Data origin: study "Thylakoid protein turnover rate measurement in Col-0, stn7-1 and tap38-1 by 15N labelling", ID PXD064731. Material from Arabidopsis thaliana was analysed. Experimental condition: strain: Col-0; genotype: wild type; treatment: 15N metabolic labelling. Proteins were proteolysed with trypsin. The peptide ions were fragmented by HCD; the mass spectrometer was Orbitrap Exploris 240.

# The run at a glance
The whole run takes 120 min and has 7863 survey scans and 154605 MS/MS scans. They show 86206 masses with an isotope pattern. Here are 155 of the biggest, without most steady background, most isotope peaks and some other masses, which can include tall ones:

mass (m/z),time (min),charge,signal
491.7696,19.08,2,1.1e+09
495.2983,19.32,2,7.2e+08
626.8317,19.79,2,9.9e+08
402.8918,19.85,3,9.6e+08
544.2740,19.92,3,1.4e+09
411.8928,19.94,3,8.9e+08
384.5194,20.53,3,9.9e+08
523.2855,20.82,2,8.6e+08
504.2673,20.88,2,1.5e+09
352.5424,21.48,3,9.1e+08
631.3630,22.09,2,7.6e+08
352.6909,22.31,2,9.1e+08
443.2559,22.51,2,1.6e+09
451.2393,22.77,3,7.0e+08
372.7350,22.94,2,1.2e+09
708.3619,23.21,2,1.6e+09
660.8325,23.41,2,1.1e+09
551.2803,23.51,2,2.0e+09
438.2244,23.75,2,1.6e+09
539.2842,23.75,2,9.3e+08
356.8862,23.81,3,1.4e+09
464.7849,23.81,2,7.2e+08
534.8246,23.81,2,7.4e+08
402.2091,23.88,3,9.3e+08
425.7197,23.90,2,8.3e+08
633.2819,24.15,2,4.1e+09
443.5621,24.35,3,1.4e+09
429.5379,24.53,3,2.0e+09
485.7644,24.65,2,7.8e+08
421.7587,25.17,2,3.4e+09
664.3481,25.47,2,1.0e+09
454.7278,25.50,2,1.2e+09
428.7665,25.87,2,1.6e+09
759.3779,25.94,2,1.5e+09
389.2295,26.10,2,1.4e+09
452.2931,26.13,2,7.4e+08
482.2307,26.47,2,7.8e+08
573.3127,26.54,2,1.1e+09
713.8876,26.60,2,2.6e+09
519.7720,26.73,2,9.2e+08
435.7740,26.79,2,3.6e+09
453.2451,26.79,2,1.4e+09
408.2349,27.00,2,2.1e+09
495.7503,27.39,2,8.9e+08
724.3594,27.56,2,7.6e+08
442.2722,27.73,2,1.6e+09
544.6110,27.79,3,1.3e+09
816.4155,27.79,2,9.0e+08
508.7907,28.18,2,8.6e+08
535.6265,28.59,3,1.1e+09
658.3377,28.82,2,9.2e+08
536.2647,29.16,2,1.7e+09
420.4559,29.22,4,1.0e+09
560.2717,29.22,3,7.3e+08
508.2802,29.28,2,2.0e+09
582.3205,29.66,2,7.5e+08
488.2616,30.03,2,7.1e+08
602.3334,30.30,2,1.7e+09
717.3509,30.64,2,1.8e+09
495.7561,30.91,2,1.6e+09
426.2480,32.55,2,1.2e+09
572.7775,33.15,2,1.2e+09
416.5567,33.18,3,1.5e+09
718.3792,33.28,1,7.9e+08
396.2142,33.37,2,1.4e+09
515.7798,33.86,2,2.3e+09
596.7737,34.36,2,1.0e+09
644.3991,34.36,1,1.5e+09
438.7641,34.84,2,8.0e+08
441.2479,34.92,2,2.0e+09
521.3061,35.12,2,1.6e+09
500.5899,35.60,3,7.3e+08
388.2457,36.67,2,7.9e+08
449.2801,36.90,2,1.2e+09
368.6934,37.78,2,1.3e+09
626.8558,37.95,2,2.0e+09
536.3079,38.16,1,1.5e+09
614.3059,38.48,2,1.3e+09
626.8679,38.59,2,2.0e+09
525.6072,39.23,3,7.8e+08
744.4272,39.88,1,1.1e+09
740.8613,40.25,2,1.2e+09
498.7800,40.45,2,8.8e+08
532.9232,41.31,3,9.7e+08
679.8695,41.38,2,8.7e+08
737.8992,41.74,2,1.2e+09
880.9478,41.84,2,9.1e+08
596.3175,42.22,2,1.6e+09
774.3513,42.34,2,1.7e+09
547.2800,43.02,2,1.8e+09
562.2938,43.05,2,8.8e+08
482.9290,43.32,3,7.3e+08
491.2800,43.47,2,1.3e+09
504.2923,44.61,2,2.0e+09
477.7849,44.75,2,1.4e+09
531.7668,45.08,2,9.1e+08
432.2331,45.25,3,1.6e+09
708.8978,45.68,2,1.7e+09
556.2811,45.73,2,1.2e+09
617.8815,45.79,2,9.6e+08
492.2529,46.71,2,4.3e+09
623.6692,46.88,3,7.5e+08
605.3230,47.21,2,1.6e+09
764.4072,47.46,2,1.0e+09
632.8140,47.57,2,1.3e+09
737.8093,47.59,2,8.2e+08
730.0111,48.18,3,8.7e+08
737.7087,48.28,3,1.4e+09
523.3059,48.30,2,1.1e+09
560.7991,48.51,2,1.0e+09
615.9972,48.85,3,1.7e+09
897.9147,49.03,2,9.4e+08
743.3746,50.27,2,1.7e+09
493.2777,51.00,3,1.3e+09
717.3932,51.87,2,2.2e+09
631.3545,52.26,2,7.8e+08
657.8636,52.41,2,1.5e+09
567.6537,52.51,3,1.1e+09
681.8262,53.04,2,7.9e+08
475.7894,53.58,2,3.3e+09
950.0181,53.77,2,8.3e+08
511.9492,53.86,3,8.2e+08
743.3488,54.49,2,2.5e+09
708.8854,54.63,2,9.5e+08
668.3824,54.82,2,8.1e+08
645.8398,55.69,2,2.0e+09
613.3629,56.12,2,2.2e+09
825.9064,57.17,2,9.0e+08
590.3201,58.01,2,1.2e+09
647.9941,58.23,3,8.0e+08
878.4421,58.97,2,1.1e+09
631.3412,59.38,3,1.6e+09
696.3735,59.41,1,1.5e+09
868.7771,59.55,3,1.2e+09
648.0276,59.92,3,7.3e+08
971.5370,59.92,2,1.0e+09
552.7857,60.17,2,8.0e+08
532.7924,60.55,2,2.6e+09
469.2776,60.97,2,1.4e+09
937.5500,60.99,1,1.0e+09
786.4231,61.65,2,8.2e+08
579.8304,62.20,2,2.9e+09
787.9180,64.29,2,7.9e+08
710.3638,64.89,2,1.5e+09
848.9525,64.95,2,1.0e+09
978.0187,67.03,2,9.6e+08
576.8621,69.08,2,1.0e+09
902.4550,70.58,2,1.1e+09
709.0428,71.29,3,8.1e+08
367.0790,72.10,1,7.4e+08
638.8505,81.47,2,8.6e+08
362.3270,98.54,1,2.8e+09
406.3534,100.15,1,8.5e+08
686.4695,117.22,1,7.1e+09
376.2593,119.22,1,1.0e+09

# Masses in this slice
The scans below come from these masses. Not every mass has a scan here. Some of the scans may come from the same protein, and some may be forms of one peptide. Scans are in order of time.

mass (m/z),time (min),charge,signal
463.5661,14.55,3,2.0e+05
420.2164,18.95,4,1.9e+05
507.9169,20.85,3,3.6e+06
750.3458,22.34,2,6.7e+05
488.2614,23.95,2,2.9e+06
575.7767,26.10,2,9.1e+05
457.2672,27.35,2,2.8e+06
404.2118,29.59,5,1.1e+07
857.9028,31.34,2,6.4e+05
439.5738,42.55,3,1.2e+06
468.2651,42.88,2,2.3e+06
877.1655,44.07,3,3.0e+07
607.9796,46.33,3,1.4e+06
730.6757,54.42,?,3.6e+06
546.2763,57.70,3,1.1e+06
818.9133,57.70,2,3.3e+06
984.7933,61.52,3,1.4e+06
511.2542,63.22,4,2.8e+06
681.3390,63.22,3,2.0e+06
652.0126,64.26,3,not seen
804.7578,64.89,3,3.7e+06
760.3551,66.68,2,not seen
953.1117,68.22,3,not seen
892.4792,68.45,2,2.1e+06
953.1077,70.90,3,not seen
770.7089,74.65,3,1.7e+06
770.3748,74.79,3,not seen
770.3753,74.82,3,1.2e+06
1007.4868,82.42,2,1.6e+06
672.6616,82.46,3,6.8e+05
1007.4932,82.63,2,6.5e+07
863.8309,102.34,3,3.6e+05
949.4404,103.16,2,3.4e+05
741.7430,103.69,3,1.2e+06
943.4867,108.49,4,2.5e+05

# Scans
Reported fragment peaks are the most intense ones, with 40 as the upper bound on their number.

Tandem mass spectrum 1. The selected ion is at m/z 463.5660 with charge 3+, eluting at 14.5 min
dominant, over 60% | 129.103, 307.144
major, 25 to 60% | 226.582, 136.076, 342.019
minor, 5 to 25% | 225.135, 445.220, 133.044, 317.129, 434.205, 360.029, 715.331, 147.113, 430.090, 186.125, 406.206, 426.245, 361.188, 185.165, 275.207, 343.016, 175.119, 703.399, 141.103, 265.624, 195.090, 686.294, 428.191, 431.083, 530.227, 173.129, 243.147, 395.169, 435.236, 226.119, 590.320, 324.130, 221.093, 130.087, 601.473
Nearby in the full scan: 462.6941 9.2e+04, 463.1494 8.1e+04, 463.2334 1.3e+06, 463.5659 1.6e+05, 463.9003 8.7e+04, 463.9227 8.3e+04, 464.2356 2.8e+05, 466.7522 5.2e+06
Candidate sequences:
1) GHEAYQLEGEKK (confidence 0.99)
Assigned peaks:
y1: 147.11
y2: 275.21
y5: 590.32
y6: 703.40
b2: 195.09
b3: 324.13
b4: 395.17
b6: 686.29
y1-18: 129.10
y1-17: 130.09
imm Y: 136.08

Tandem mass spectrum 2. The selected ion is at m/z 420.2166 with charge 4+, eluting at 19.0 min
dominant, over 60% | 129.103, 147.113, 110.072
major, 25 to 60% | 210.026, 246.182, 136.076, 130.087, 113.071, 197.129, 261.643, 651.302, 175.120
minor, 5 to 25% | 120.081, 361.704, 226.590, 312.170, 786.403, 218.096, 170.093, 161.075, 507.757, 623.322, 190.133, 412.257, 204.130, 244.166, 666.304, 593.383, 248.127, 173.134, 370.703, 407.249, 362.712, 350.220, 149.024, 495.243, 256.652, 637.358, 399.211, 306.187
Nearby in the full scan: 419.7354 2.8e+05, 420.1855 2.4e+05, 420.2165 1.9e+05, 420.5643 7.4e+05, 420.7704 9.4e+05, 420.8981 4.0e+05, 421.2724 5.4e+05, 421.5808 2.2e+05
Candidate sequences:
1) RHSNIPAHVSPC(+57.02)FR (confidence 0.60)
Assigned peaks:
y1: 175.12
y5: 666.30
b4: 495.24
b4^2: 248.13
imm H: 110.07
imm F: 120.08

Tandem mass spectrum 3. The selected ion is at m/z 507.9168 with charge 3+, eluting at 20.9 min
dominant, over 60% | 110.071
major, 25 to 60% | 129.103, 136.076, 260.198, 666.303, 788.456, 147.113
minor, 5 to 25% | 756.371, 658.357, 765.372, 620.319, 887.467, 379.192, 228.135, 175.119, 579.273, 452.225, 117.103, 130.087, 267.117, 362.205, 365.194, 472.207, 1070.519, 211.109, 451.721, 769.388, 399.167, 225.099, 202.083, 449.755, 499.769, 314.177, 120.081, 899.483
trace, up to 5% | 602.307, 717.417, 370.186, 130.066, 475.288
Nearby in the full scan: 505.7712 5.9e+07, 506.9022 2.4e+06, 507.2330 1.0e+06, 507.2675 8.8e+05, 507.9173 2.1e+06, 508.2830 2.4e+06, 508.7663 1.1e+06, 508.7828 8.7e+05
Candidate sequences:
1) HSNIPAHVSPC(+57.02)FR (confidence 0.99)
Assigned peaks:
y1: 175.12
y4: 579.27
y5: 666.30
y6: 765.37
y7^2: 451.72
y9: 1070.52
b2: 225.10
b4: 452.23
b6: 620.32
b7^2: 379.19
b6-18: 602.31
b7-18^2: 370.19
internal-SN: 202.08
internal-NI: 228.14
imm H: 110.07
imm F: 120.08

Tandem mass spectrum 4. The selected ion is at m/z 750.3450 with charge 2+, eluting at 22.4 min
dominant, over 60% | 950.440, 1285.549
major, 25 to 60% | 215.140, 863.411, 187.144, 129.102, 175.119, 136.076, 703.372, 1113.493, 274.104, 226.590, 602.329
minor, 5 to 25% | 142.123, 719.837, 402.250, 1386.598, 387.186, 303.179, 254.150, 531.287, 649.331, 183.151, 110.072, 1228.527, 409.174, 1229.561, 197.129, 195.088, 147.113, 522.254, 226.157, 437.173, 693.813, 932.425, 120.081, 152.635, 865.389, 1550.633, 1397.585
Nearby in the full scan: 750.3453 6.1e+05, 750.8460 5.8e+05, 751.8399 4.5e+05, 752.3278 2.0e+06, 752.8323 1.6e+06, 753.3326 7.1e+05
Candidate sequences:
1) ITGDYSC(+57.02)TAEVQR (confidence 0.99)
Assigned peaks:
y1: 175.12
y2: 303.18
y3: 402.25
y4: 531.29
y5: 602.33
y6: 703.37
y7: 863.41
y8: 950.44
y9: 1113.49
y10: 1228.53
y11: 1285.55
y12: 1386.60
y12^2: 693.81
b2: 215.14
b4: 387.19
y8-18: 932.43
b2-18: 197.13
b3-18: 254.15
a2: 187.14
internal-TGD: 274.10
imm Y: 136.08

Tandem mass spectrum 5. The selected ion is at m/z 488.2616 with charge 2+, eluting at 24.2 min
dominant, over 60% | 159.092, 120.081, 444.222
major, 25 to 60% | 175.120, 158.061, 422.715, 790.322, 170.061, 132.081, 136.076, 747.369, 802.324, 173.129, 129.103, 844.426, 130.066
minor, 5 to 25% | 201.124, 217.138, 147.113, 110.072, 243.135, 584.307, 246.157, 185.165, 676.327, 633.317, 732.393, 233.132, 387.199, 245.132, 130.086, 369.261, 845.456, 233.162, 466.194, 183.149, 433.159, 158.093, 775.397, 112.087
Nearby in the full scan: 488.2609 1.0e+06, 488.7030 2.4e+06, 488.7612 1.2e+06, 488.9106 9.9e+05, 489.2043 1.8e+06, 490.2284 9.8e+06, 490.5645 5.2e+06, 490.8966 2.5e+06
Candidate sequences:
1) SLVISDDAR (confidence 0.65)
Assigned peaks:
y1: 175.12
y2: 246.16
y6: 676.33
y7: 775.40
b2: 201.12
y1-17: 158.09
a2: 173.13
imm R-17: 112.09

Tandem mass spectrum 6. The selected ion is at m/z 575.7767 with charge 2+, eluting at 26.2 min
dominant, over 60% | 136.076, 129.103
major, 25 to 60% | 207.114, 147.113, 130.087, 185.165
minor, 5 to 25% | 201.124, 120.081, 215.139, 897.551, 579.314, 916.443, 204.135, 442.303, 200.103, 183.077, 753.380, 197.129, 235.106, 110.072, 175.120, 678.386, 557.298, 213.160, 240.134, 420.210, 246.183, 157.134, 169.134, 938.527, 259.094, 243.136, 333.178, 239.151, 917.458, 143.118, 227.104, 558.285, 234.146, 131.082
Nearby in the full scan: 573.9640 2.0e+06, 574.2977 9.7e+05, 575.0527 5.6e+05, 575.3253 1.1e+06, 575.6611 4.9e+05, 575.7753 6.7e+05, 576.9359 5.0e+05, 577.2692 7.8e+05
Candidate sequences:
1) YAYGYISGEK (confidence 0.99)
Assigned peaks:
y1: 147.11
y3: 333.18
y4: 420.21
y7: 753.38
y8: 916.44
b2: 235.11
y1-18: 129.10
y1-17: 130.09
a2: 207.11
imm Y: 136.08

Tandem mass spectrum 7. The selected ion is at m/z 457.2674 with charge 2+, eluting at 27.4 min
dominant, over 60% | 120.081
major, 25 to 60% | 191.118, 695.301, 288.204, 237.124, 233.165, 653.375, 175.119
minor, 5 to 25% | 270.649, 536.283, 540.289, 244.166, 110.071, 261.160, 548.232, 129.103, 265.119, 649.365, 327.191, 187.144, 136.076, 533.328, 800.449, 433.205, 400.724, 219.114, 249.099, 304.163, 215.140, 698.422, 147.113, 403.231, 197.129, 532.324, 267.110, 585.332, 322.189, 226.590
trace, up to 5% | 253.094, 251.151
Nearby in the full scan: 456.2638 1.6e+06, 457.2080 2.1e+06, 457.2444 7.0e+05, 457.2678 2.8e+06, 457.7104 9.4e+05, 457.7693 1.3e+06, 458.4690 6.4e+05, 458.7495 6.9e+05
Candidate sequences:
1) LFLHDIR (confidence 0.99)
Assigned peaks:
y1: 175.12
y2: 288.20
y3: 403.23
y4: 540.29
y4^2: 270.65
y5: 653.38
y5^2: 327.19
y6: 800.45
y6^2: 400.72
b2: 261.16
a2: 233.17
internal-LH: 251.15
internal-HD: 253.09
imm H: 110.07
imm F: 120.08

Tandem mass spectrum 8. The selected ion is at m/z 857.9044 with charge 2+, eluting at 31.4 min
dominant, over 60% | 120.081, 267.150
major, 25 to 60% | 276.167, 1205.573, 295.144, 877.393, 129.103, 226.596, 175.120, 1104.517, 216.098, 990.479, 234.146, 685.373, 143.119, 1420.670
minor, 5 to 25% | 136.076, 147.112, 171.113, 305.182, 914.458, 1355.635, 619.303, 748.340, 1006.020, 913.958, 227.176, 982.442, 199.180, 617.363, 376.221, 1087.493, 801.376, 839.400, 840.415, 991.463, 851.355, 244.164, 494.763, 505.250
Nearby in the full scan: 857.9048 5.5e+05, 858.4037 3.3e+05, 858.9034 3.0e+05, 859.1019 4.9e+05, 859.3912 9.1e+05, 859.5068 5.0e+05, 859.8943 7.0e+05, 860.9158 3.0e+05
Candidate sequences:
1) FFSQTNLEENEAASK (confidence 0.99)
Assigned peaks:
y1: 147.11
y2: 234.15
y3: 305.18
y4: 376.22
y6: 619.30
y7: 748.34
y8: 877.39
y9: 990.48
y10: 1104.52
y11: 1205.57
y13: 1420.67
b2: 295.14
y1-18: 129.10
y10-17: 1087.49
a2: 267.15
internal-SQ: 216.10
imm F: 120.08

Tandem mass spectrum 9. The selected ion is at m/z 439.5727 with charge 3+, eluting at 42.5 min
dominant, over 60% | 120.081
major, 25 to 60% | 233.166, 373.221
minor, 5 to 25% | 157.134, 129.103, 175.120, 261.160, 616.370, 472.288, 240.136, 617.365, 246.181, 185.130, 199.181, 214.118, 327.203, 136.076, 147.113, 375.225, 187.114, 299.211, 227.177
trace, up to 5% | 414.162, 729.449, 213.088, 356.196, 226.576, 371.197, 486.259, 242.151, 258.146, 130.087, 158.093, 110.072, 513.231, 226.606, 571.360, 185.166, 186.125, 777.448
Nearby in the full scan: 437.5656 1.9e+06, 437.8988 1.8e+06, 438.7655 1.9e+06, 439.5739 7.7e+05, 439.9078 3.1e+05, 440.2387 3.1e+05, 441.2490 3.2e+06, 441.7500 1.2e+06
Candidate sequences:
1) AIFPDSNVVPTR picked at isotope +1 (confidence 0.80)
Assigned peaks:
y1: 175.12
y3: 373.22
y3^2: 187.11
y4: 472.29
y5: 571.36
b2: 185.13
y1-17: 158.09
y3-17: 356.20
a2: 157.13
internal-NV-28: 186.13
internal-PD: 213.09
internal-NV: 214.12
internal-IF-28: 233.17
internal-IF: 261.16
internal-PDSN: 414.16
internal-PDSNV: 513.23
imm F: 120.08

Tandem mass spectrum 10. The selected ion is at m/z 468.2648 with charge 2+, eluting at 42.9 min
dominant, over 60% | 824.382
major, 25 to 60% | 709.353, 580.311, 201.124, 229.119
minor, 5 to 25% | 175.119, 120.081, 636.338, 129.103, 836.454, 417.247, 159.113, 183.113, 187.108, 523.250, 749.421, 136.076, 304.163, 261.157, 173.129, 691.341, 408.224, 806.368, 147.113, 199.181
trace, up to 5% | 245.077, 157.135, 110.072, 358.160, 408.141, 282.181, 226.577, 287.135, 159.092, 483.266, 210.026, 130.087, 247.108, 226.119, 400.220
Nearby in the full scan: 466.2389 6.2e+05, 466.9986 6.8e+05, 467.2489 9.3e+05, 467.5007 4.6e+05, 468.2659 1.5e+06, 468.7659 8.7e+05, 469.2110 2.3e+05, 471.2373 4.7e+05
Candidate sequences:
1) VSILDFNK (confidence 0.99)
Assigned peaks:
y1: 147.11
y2: 261.16
y3: 408.22
y4: 523.25
y5: 636.34
y6: 749.42
y7: 836.45
b2: 187.11
y1-18: 129.10
y1-17: 130.09
b3-18: 282.18
a2: 159.11
imm F: 120.08

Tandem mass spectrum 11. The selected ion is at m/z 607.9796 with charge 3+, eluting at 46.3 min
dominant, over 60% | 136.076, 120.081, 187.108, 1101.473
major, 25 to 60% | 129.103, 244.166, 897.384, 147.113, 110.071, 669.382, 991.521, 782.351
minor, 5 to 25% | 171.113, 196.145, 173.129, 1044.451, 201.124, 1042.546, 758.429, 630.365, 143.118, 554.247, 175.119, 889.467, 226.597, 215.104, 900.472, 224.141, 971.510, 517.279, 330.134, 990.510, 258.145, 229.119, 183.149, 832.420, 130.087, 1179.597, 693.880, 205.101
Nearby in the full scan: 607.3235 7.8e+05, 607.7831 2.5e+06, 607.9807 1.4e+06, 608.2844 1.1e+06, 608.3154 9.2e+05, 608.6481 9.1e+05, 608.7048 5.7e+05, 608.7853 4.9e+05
Candidate sequences:
1) GKADSPIYTMQIC(+57.02)IPK (confidence 0.90)
Assigned peaks:
y1: 147.11
y2: 244.17
y4: 517.28
y5: 630.37
y6: 758.43
y7: 889.47
y8: 990.51
b8: 832.42
y1-18: 129.10
y1-17: 130.09
b3-18^2: 120.08
imm Y: 136.08
Looks chimeric with: DVDLVVHAAGPFQQAPR (3+, m/z 607.32): y1 175.12, b2 215.10, y8 900.47, y9 971.51, y10 1042.55, y11 1179.60

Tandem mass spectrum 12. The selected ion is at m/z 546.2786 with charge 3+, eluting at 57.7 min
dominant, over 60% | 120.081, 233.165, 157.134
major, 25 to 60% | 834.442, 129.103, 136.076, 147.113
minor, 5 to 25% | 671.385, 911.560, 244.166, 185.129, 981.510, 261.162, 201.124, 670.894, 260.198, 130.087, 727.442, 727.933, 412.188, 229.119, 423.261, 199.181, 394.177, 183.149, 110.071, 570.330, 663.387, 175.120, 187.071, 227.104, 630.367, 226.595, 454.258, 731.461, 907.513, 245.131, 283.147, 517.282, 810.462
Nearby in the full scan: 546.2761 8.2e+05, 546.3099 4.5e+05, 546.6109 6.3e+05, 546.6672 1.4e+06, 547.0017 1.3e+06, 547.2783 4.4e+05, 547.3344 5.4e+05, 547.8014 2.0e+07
Relative to scan 11, this peptide measures about 185.10 Da lighter. Recurring here: scan 11's y1, y2, y4 and y5.
Candidate sequences:
1) ADSPIYTMQIC(+57.02)IPK (confidence 0.90)
Assigned peaks:
y1: 147.11
y2: 244.17
y4: 517.28
y5: 630.37
b2: 187.07
y1-18: 129.10
y1-17: 130.09
imm Y: 136.08

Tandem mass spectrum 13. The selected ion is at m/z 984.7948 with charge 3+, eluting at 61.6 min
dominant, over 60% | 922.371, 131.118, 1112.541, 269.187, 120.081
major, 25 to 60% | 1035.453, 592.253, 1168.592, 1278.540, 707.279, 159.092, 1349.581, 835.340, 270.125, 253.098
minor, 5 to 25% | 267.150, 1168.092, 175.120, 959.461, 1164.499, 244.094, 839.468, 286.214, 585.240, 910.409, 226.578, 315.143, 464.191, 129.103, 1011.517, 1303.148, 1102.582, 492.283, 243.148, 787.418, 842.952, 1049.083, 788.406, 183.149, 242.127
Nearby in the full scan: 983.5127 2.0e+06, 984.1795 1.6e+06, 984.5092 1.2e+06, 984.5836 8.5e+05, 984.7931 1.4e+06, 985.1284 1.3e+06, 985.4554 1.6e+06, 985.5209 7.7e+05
Candidate sequences:
1) WQNKPIEFFNEGLANELSQDGAC(+57.02)ER (confidence 0.90)
Assigned peaks:
y1: 175.12
y3: 464.19
y5: 592.25
y6: 707.28
y7: 835.34
y8: 922.37
y9: 1035.45
y10: 1164.50
y11: 1278.54
y12: 1349.58
b2: 315.14
b16^2: 959.46
internal-NK: 243.15
internal-NE: 244.09
imm F: 120.08
imm W: 159.09

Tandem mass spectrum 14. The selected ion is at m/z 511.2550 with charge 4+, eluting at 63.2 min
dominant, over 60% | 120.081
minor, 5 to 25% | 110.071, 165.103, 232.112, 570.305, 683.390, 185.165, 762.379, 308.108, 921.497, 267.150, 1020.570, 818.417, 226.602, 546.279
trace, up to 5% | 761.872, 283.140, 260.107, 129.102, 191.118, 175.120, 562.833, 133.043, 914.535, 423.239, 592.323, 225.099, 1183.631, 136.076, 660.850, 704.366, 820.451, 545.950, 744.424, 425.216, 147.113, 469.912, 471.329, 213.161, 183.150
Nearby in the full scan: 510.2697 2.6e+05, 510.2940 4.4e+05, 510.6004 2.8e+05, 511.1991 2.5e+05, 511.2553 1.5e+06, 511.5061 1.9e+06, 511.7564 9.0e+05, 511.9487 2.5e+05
Candidate sequences:
1) FC(+57.02)VLDSHYVTHLFTFR (confidence 0.99)
Assigned peaks:
y1: 175.12
y3: 423.24
y4: 570.31
y5: 683.39
y6: 820.45
y7: 921.50
y8: 1020.57
y9: 1183.63
y9^2: 592.32
y10^2: 660.85
y11^2: 704.37
y11^3: 469.91
y12^2: 761.87
y13^2: 818.42
y13^3: 545.95
b2: 308.11
internal-VL-28: 185.17
internal-VL: 213.16
internal-SH: 225.10
internal-C(+57.02)V-28: 232.11
internal-C(+57.02)V: 260.11
imm H: 110.07
imm F: 120.08
imm C(cam): 133.04
imm Y: 136.08
y12^2 isotope: 762.38

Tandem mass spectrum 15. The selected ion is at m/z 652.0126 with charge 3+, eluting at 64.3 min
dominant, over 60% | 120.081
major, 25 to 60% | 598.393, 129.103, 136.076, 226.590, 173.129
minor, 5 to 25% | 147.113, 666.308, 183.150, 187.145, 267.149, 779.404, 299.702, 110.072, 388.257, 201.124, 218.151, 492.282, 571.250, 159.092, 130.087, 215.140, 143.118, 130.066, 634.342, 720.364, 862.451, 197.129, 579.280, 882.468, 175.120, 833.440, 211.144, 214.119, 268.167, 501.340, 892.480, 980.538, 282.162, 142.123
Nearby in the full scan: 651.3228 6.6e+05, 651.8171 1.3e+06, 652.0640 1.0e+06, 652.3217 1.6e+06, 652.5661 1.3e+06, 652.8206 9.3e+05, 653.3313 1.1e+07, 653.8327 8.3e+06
Candidate sequences:
1) SLDKFELTQLLSGPYDK (confidence 0.99)
Assigned peaks:
y1: 147.11
y5: 579.28
y6: 666.31
y7: 779.40
y8: 892.48
b2: 201.12
b6: 720.36
b7: 833.44
y1-18: 129.10
y1-17: 130.09
a2: 173.13
internal-LT-28: 187.15
internal-LT-18: 197.13
internal-LT: 215.14
imm F: 120.08
imm Y: 136.08

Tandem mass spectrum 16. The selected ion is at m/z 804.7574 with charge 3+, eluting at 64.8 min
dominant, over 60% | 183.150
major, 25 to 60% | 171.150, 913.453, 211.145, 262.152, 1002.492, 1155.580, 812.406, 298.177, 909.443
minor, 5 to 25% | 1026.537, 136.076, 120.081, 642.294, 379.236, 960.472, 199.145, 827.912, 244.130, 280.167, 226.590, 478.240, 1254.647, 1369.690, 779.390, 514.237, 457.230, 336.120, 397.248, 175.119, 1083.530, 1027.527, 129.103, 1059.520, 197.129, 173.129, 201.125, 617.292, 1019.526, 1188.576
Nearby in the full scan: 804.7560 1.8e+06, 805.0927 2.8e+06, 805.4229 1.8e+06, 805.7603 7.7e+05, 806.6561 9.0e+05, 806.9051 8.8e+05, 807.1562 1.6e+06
Candidate sequences:
1) VVPISVYGDLDVEITGIQHDSR (confidence 0.99)
Assigned peaks:
y1: 175.12
y2: 262.15
y4: 514.24
y5: 642.29
y7: 812.41
y8: 913.45
y8^2: 457.23
y9: 1026.54
y10: 1155.58
y11: 1254.65
y12: 1369.69
y15^2: 827.91
y16^2: 909.44
y18^2: 1002.49
b2: 199.15
a2: 171.15
internal-IS-28: 173.13
internal-PI-28: 183.15
internal-VP: 197.13
internal-IS: 201.13
internal-PI: 211.15
internal-PIS-18: 280.17
internal-PIS: 298.18
internal-YGD: 336.12
internal-VPIS: 397.25
imm Y: 136.08

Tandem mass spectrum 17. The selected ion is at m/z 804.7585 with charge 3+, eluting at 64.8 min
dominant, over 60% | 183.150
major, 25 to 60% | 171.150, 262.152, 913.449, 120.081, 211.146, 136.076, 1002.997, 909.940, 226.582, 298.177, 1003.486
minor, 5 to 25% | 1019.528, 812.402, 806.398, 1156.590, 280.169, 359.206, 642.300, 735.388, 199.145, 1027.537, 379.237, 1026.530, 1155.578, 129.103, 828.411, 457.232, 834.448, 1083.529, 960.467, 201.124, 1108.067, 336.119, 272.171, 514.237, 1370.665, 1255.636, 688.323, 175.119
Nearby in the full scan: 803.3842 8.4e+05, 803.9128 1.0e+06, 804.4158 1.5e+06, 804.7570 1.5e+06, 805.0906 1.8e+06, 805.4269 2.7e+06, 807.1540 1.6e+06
Same precursor as scan 16 and at about the same time. Recurring here: scan 16's y2, y4, y5, y7, y8, y8^2, y9 and y10.
Candidate sequences:
1) VVPISVYGDLDVEITGIQHDSR (confidence 0.90)
Assigned peaks:
y1: 175.12
y2: 262.15
y4: 514.24
y5: 642.30
y7: 812.40
y8: 913.45
y8^2: 457.23
y9: 1026.53
y10: 1155.58
b2: 199.15
a2: 171.15
internal-PIS-18: 280.17
internal-PIS: 298.18
internal-YGD: 336.12
imm Y: 136.08
y9 isotope: 1027.54
y10 isotope: 1156.59

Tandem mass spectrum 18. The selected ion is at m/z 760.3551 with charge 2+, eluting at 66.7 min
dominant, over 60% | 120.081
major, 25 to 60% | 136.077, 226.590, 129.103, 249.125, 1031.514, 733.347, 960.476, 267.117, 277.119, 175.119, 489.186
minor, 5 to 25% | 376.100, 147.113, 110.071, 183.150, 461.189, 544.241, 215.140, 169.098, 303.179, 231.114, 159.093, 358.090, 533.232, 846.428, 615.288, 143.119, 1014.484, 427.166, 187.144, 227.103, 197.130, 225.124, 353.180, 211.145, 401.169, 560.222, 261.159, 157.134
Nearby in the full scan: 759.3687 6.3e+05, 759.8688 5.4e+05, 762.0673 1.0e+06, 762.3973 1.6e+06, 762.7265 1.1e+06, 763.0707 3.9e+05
Candidate sequences:
1) C(+39.99)TMIANLTVEGGDR (confidence 0.70)
Assigned peaks:
y1: 175.12
y5: 533.23
y7: 733.35
y8: 846.43
y9: 960.48
y10: 1031.51
b3: 376.10
b4: 489.19
b5: 560.22
y10-17: 1014.48
b3-18: 358.09
a4: 461.19

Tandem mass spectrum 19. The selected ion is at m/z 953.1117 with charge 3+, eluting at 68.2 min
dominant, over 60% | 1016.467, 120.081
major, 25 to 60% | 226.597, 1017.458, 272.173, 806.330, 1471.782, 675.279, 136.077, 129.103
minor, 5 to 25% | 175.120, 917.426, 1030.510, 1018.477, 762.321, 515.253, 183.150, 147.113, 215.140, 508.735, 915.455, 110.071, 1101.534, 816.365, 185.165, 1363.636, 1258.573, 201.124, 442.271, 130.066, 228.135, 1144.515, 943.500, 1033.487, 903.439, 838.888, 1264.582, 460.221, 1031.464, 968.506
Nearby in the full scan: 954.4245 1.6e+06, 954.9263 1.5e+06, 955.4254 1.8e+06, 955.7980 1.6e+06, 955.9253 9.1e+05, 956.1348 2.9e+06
Candidate sequences:
1) LTLNEDYGVAFNGGFNQPIMC(+57.02)GGEPR picked at isotope +1 (confidence 0.60)
2) LTLNEDYGVAFN(+0.98)GGFNQPIMC(+57.02)GGEPR (confidence 0.25)
A deamidated peptide is hard to tell from a heavier isotope of the unmodified one.
Assigned peaks for the leading candidate:
y1: 175.12
y2: 272.17
y5: 515.25
y6: 675.28
y7: 806.33
y9: 1016.47
y9^2: 508.74
y10: 1144.52
y11: 1258.57
b2: 215.14
b4: 442.27
y17-18^2: 917.43
internal-LN: 228.14
imm F: 120.08
imm Y: 136.08

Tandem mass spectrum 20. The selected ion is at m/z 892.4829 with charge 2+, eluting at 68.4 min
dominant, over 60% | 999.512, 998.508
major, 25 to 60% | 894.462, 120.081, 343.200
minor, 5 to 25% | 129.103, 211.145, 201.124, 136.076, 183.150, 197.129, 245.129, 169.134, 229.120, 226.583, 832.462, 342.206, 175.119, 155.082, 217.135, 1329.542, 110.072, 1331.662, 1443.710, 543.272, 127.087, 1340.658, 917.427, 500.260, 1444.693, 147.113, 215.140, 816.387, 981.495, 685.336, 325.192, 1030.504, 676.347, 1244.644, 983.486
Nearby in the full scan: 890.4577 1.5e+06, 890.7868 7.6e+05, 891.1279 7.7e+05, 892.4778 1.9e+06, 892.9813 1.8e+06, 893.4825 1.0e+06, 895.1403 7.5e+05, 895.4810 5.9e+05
Candidate sequences:
1) EVLLSMLPPGAPEQFR (confidence 0.90)
Assigned peaks:
y1: 175.12
y5: 676.35
y9: 998.51
b2: 229.12
b3: 342.21
y9-17: 981.50
a2: 201.12
imm F: 120.08

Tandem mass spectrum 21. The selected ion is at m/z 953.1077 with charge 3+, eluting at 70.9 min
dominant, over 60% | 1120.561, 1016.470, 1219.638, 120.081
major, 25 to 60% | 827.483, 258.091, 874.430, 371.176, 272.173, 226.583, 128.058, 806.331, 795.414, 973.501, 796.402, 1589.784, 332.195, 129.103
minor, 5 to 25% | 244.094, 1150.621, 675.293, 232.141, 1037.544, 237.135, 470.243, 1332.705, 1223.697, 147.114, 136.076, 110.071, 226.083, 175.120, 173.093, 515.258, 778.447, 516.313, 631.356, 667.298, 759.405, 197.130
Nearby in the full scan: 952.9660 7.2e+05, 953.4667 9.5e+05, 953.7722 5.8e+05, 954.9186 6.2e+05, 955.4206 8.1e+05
Candidate sequences:
1) LTLNEDYGVAFN(+0.98)GGFNQPIMC(+57.02)GGEPR (confidence 0.35)
2) LTLN(+0.98)EDYGVAFNGGFNQPIMC(+57.02)GGEPR (confidence 0.05)
3) LTLNEDYGVAFNGGFNQPIMC(+57.02)GGEPR picked at isotope +1 (confidence 0.05)
4) LTLNEDYGVAFNGGFN(+0.98)QPIMC(+57.02)GGEPR (confidence 0.05)
A deamidated peptide is hard to tell from a heavier isotope of the unmodified one.
Assigned peaks for the leading candidate:
y1: 175.12
y2: 272.17
y5: 515.26
y6: 675.29
y7: 806.33
y9: 1016.47
b2-18: 197.13
internal-GGE-18: 226.08
internal-GGE: 244.09
internal-QPIM: 470.24
imm F: 120.08
imm Y: 136.08

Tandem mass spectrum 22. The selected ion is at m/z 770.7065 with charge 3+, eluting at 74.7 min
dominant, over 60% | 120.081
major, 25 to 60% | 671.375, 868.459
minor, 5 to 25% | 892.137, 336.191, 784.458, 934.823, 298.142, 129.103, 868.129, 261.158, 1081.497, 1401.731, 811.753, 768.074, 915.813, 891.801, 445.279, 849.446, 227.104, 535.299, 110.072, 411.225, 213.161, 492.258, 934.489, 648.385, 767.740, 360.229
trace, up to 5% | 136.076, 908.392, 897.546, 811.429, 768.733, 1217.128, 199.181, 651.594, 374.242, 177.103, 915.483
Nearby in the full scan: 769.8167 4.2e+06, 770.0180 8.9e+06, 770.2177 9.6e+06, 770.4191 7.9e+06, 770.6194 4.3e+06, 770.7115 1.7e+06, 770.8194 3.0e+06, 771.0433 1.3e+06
Candidate sequences:
1) HAVNLIFSFTN(+0.98)GVDWDGPYR picked at isotope +1 (confidence 0.60)
Assigned peaks:
y4: 492.26
y7: 908.39
b5: 535.30
b6: 648.39
b13: 1401.73
internal-LIF: 374.24
imm H: 110.07
imm F: 120.08
imm Y: 136.08

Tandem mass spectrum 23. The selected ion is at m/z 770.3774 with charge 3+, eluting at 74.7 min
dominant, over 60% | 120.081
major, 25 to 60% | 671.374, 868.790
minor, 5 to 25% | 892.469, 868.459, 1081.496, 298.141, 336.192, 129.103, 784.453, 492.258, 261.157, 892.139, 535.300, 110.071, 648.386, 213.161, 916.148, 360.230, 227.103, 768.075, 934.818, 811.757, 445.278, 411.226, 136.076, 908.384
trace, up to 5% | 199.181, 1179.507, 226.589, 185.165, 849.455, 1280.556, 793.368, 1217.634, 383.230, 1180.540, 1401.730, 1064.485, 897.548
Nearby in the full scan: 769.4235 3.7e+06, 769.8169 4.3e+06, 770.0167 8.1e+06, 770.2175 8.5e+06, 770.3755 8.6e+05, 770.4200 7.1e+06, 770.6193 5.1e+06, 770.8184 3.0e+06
Candidate sequences:
1) HAVNLIFSFTN(+0.98)GVDWDGPYR (confidence 0.90)
Assigned peaks:
y4: 492.26
y6: 793.37
y7: 908.38
y9: 1064.49
y10: 1179.51
y11: 1280.56
b5: 535.30
b6: 648.39
b13: 1401.73
imm H: 110.07
imm F: 120.08
imm Y: 136.08

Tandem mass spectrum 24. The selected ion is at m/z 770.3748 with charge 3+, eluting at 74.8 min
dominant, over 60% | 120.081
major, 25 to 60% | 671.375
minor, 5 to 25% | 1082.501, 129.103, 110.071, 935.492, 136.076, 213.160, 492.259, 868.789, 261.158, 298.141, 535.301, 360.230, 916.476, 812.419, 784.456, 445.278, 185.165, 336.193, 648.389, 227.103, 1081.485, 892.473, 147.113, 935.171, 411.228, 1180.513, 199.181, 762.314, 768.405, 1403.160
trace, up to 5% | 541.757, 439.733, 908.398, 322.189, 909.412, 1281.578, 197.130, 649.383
Candidate sequences:
1) HAVNLIFSFTN(+0.98)GVDWDGPYR (confidence 0.40)
Assigned peaks:
y4: 492.26
y7: 908.40
b5: 535.30
b6: 648.39
b16^2: 909.41
imm H: 110.07
imm F: 120.08
imm Y: 136.08

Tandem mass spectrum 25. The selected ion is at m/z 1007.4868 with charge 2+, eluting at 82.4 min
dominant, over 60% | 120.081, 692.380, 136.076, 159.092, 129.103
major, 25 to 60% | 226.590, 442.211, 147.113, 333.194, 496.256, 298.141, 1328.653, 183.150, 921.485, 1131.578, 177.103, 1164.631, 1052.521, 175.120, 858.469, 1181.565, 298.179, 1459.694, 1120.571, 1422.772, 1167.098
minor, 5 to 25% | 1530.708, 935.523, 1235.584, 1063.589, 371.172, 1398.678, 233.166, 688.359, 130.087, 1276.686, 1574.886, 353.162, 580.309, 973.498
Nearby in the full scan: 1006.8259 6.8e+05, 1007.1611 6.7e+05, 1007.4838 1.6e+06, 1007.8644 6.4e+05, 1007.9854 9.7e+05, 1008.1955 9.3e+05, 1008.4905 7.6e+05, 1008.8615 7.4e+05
Candidate sequences:
1) LPSWAMFEMGTAPVYWK (confidence 0.99)
Assigned peaks:
y1: 147.11
y2: 333.19
y3: 496.26
y5: 692.38
y8: 921.49
y9: 1052.52
y10: 1181.57
y11: 1328.65
y12: 1459.69
y13: 1530.71
b3: 298.18
y1-18: 129.10
y1-17: 130.09
a2: 183.15
internal-PSW-18: 353.16
internal-PSW: 371.17
internal-PSWA: 442.21
imm F: 120.08
imm Y: 136.08
imm W: 159.09

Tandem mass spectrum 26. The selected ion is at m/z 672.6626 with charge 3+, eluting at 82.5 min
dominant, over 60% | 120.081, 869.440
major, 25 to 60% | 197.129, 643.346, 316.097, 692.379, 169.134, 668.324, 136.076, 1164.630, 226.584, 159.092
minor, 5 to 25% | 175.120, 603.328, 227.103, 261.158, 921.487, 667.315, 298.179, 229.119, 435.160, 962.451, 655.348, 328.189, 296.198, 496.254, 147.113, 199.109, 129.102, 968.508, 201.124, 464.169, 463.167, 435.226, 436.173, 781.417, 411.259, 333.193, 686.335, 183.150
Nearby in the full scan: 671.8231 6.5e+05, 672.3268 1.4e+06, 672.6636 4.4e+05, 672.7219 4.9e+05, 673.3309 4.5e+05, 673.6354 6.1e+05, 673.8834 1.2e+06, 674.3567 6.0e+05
Candidate sequences:
1) LPSWAMFEMGTAPVYWK picked at isotope +2 (confidence 0.99)
Assigned peaks:
y1: 147.11
y2: 333.19
y3: 496.25
y5: 692.38
y8: 921.49
b3: 298.18
b6: 686.34
b8: 962.45
y1-18: 129.10
b6-18: 668.32
a2: 183.15
imm F: 120.08
imm Y: 136.08
imm W: 159.09

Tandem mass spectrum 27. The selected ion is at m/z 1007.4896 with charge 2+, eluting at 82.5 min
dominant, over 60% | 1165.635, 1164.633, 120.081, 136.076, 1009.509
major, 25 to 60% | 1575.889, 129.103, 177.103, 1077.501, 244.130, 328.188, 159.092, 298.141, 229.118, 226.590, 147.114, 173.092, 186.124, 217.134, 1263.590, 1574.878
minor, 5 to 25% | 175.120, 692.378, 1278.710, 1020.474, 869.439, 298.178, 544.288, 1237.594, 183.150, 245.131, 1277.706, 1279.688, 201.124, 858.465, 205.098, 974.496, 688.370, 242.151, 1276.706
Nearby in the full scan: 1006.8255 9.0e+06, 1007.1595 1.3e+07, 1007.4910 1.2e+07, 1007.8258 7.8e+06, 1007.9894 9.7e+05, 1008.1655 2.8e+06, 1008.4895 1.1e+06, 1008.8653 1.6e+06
Same precursor as scan 25 and at about the same time. Shared peaks include scan 25's b3, y1 and y5.
Candidate sequences:
1) LPSWAMFEMGTAPVYWK (confidence 0.60)
Assigned peaks:
y1: 147.11
y5: 692.38
b3: 298.18
y1-18: 129.10
a2: 183.15
imm F: 120.08
imm Y: 136.08
imm W: 159.09

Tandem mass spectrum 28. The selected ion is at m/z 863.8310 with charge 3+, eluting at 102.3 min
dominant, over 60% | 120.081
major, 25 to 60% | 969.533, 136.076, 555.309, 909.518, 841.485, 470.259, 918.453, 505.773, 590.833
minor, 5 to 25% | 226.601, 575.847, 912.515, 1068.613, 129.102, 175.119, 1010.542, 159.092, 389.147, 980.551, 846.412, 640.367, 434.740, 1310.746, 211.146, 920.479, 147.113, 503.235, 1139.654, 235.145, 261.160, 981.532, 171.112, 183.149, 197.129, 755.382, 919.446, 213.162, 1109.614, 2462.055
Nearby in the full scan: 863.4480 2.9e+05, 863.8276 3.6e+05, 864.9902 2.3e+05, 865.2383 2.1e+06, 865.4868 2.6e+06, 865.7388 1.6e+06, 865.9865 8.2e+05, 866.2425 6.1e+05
Candidate sequences:
1) HNIYNILAAVAVGIAVGAPLEDIVR picked at isotope +1 (confidence 0.99)
Assigned peaks:
y1: 175.12
y7: 841.49
y8: 912.52
y9: 969.53
y10: 1068.61
y11: 1139.65
b6: 755.38
b7^2: 434.74
b8^2: 470.26
b9: 1010.54
b9^2: 505.77
b10: 1109.61
b10^2: 555.31
b11^2: 590.83
b12^2: 640.37
internal-AV: 171.11
internal-PL-28: 183.15
internal-PL: 211.15
internal-IV: 213.16
imm Y: 136.08

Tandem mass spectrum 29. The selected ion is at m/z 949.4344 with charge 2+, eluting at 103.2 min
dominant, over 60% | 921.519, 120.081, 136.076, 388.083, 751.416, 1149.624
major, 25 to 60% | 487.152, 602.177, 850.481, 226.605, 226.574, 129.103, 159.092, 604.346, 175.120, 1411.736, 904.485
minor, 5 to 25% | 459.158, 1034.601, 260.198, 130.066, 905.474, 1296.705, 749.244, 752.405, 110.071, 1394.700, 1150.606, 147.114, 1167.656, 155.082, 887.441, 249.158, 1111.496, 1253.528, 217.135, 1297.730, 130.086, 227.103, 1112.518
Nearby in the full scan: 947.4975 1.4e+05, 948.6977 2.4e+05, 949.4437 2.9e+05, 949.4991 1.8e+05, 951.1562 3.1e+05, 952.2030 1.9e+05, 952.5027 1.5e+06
Candidate sequences:
1) C(+39.99)DEVDFDIAVFTNLTR (confidence 0.70)
Assigned peaks:
y1: 175.12
y5: 604.35
y6: 751.42
y7: 850.48
y8: 921.52
y9: 1034.60
y10: 1149.62
y11: 1296.71
y12: 1411.74
b3: 388.08
b4: 487.15
b5: 602.18
b6: 749.24
y8-17: 904.49
y12-17: 1394.70
a4: 459.16
imm F: 120.08

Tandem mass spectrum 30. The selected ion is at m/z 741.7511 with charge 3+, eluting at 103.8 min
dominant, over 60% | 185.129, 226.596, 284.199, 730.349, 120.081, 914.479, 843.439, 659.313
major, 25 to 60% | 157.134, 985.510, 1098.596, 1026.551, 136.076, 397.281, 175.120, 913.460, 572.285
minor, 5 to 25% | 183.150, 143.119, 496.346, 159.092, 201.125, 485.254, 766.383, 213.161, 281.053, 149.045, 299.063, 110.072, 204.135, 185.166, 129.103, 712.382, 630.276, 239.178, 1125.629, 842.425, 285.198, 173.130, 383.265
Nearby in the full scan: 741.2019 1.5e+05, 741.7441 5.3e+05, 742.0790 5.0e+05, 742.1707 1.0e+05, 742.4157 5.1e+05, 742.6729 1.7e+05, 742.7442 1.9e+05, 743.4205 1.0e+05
Candidate sequences:
1) ALVIVEDTNAVLAALASSFYR (confidence 0.90)
Assigned peaks:
y1: 175.12
y3: 485.25
y4: 572.29
y5: 659.31
y6: 730.35
y7: 843.44
y8: 914.48
y9: 985.51
y10: 1098.60
b2: 185.13
b3: 284.20
b4: 397.28
b5: 496.35
b10: 1026.55
b11: 1125.63
a2: 157.13
internal-LV-28: 185.17
internal-LV: 213.16
imm F: 120.08
imm Y: 136.08

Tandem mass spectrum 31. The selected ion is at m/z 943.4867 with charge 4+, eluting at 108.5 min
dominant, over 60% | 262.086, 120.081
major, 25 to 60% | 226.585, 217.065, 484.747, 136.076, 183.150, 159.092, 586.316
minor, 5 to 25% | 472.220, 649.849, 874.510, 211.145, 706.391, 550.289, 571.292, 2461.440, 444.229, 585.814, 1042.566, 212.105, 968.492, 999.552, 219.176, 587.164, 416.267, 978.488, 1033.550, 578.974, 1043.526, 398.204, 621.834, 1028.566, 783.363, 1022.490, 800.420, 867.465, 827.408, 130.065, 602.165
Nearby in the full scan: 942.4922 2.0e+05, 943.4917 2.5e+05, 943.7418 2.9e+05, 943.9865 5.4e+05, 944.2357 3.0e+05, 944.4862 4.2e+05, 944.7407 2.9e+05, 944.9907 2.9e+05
Candidate sequences: unassigned

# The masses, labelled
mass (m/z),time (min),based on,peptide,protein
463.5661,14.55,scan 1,GHEAYQLEGEKK,MURE
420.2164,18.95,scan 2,RHSNIPAHVSPC(+57.02)FR (uncertain),"RPS11A (or a close relative), if the peptide is right"
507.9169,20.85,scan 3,HSNIPAHVSPC(+57.02)FR,RPS11A (or a close relative)
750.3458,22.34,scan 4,ITGDYSC(+57.02)TAEVQR,CGR3
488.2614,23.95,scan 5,SLVISDDAR (uncertain),"CAND7, if the peptide is right"
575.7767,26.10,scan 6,YAYGYISGEK,PRFB1
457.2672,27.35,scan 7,LFLHDIR,MURE (or a close relative)
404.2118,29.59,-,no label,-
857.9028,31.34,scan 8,FFSQTNLEENEAASK,CGR3
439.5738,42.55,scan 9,AIFPDSNVVPTR picked at isotope +1 (uncertain),"PIFI, if the peptide is right"
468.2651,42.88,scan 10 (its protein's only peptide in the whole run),VSILDFNK,MENG (rests on one peptide)
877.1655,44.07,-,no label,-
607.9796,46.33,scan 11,GKADSPIYTMQIC(+57.02)IPK,PIFI
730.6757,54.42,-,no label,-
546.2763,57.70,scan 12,ADSPIYTMQIC(+57.02)IPK,PIFI
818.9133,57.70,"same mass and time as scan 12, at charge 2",ADSPIYTMQIC(+57.02)IPK,PIFI
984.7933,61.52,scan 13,WQNKPIEFFNEGLANELSQDGAC(+57.02)ER,PIFI
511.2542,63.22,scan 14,FC(+57.02)VLDSHYVTHLFTFR,CAND7
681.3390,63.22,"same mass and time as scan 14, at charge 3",FC(+57.02)VLDSHYVTHLFTFR,CAND7
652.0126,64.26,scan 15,SLDKFELTQLLSGPYDK,PRFB1
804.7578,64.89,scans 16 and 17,VVPISVYGDLDVEITGIQHDSR,MURE
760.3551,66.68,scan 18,C(+39.99)TMIANLTVEGGDR (uncertain),"PIFI, if the peptide is right"
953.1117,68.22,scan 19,LTLNEDYGVAFNGGFNQPIMC(+57.02)GGEPR picked at isotope +1 (uncertain),PIFI
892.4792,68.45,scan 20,EVLLSMLPPGAPEQFR,Beta-carotene isomerase D27-like C-terminal domain-containing protein (A0A5S9WS17)
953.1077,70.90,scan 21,LTLNEDYGVAFN(+0.98)GGFNQPIMC(+57.02)GGEPR (only a guess),"PIFI, if the peptide is right"
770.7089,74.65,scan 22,HAVNLIFSFTN(+0.98)GVDWDGPYR picked at isotope +1 (uncertain),"PIFI, if the peptide is right"
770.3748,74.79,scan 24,HAVNLIFSFTN(+0.98)GVDWDGPYR (only a guess),"PIFI, if the peptide is right"
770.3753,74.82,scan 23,HAVNLIFSFTN(+0.98)GVDWDGPYR,PIFI
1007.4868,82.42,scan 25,LPSWAMFEMGTAPVYWK,PIFI
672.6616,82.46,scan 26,LPSWAMFEMGTAPVYWK picked at isotope +2,PIFI
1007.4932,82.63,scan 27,LPSWAMFEMGTAPVYWK (uncertain),"PIFI, if the peptide is right"
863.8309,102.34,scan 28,HNIYNILAAVAVGIAVGAPLEDIVR picked at isotope +1,MURE
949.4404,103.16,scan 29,C(+39.99)DEVDFDIAVFTNLTR (uncertain),"MURE, if the peptide is right"
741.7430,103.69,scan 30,ALVIVEDTNAVLAALASSFYR,MURE
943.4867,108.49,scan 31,no label,-

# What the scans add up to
- Scans 1, 7, 16, 17, 28 and 30: 5 peptides of UDP-N-acetylmuramoyl-L-alanyl-D-glutamate--2,6-diaminopimelate ligase MurE homolog, chloroplastic (MURE, F4I3P9). These scans cover residues 252-273, 318-338, 545-569, 695-701 and 724-735 of its 772 residues. 1 of the peptides could also come from a close relative. Scan 29 may belong here too.
- Scans 4 and 8: 2 peptides of Probable pectin methylesterase CGR3 (CGR3, Q0WPN7). These scans cover residues 63-75 and 220-234 of its 258 residues.
- Scans 6 and 15: 2 peptides of Peptide chain release factor PrfB1, chloroplastic (PRFB1, Q9LVY0). These scans cover residues 188-204 and 266-275 of its 456 residues.
- Scans 11, 12, 13, 19, 23, 25 and 26: 6 peptides of Protein POST-ILLUMINATION CHLOROPHYLL FLUORESCENCE INCREASE, chloroplastic (PIFI, Q9LVZ5). These scans cover residues 64-80, 104-129, 137-172 and 181-205 of its 268 residues. Scans 9, 18, 21, 22, 24 and 27 may belong here too.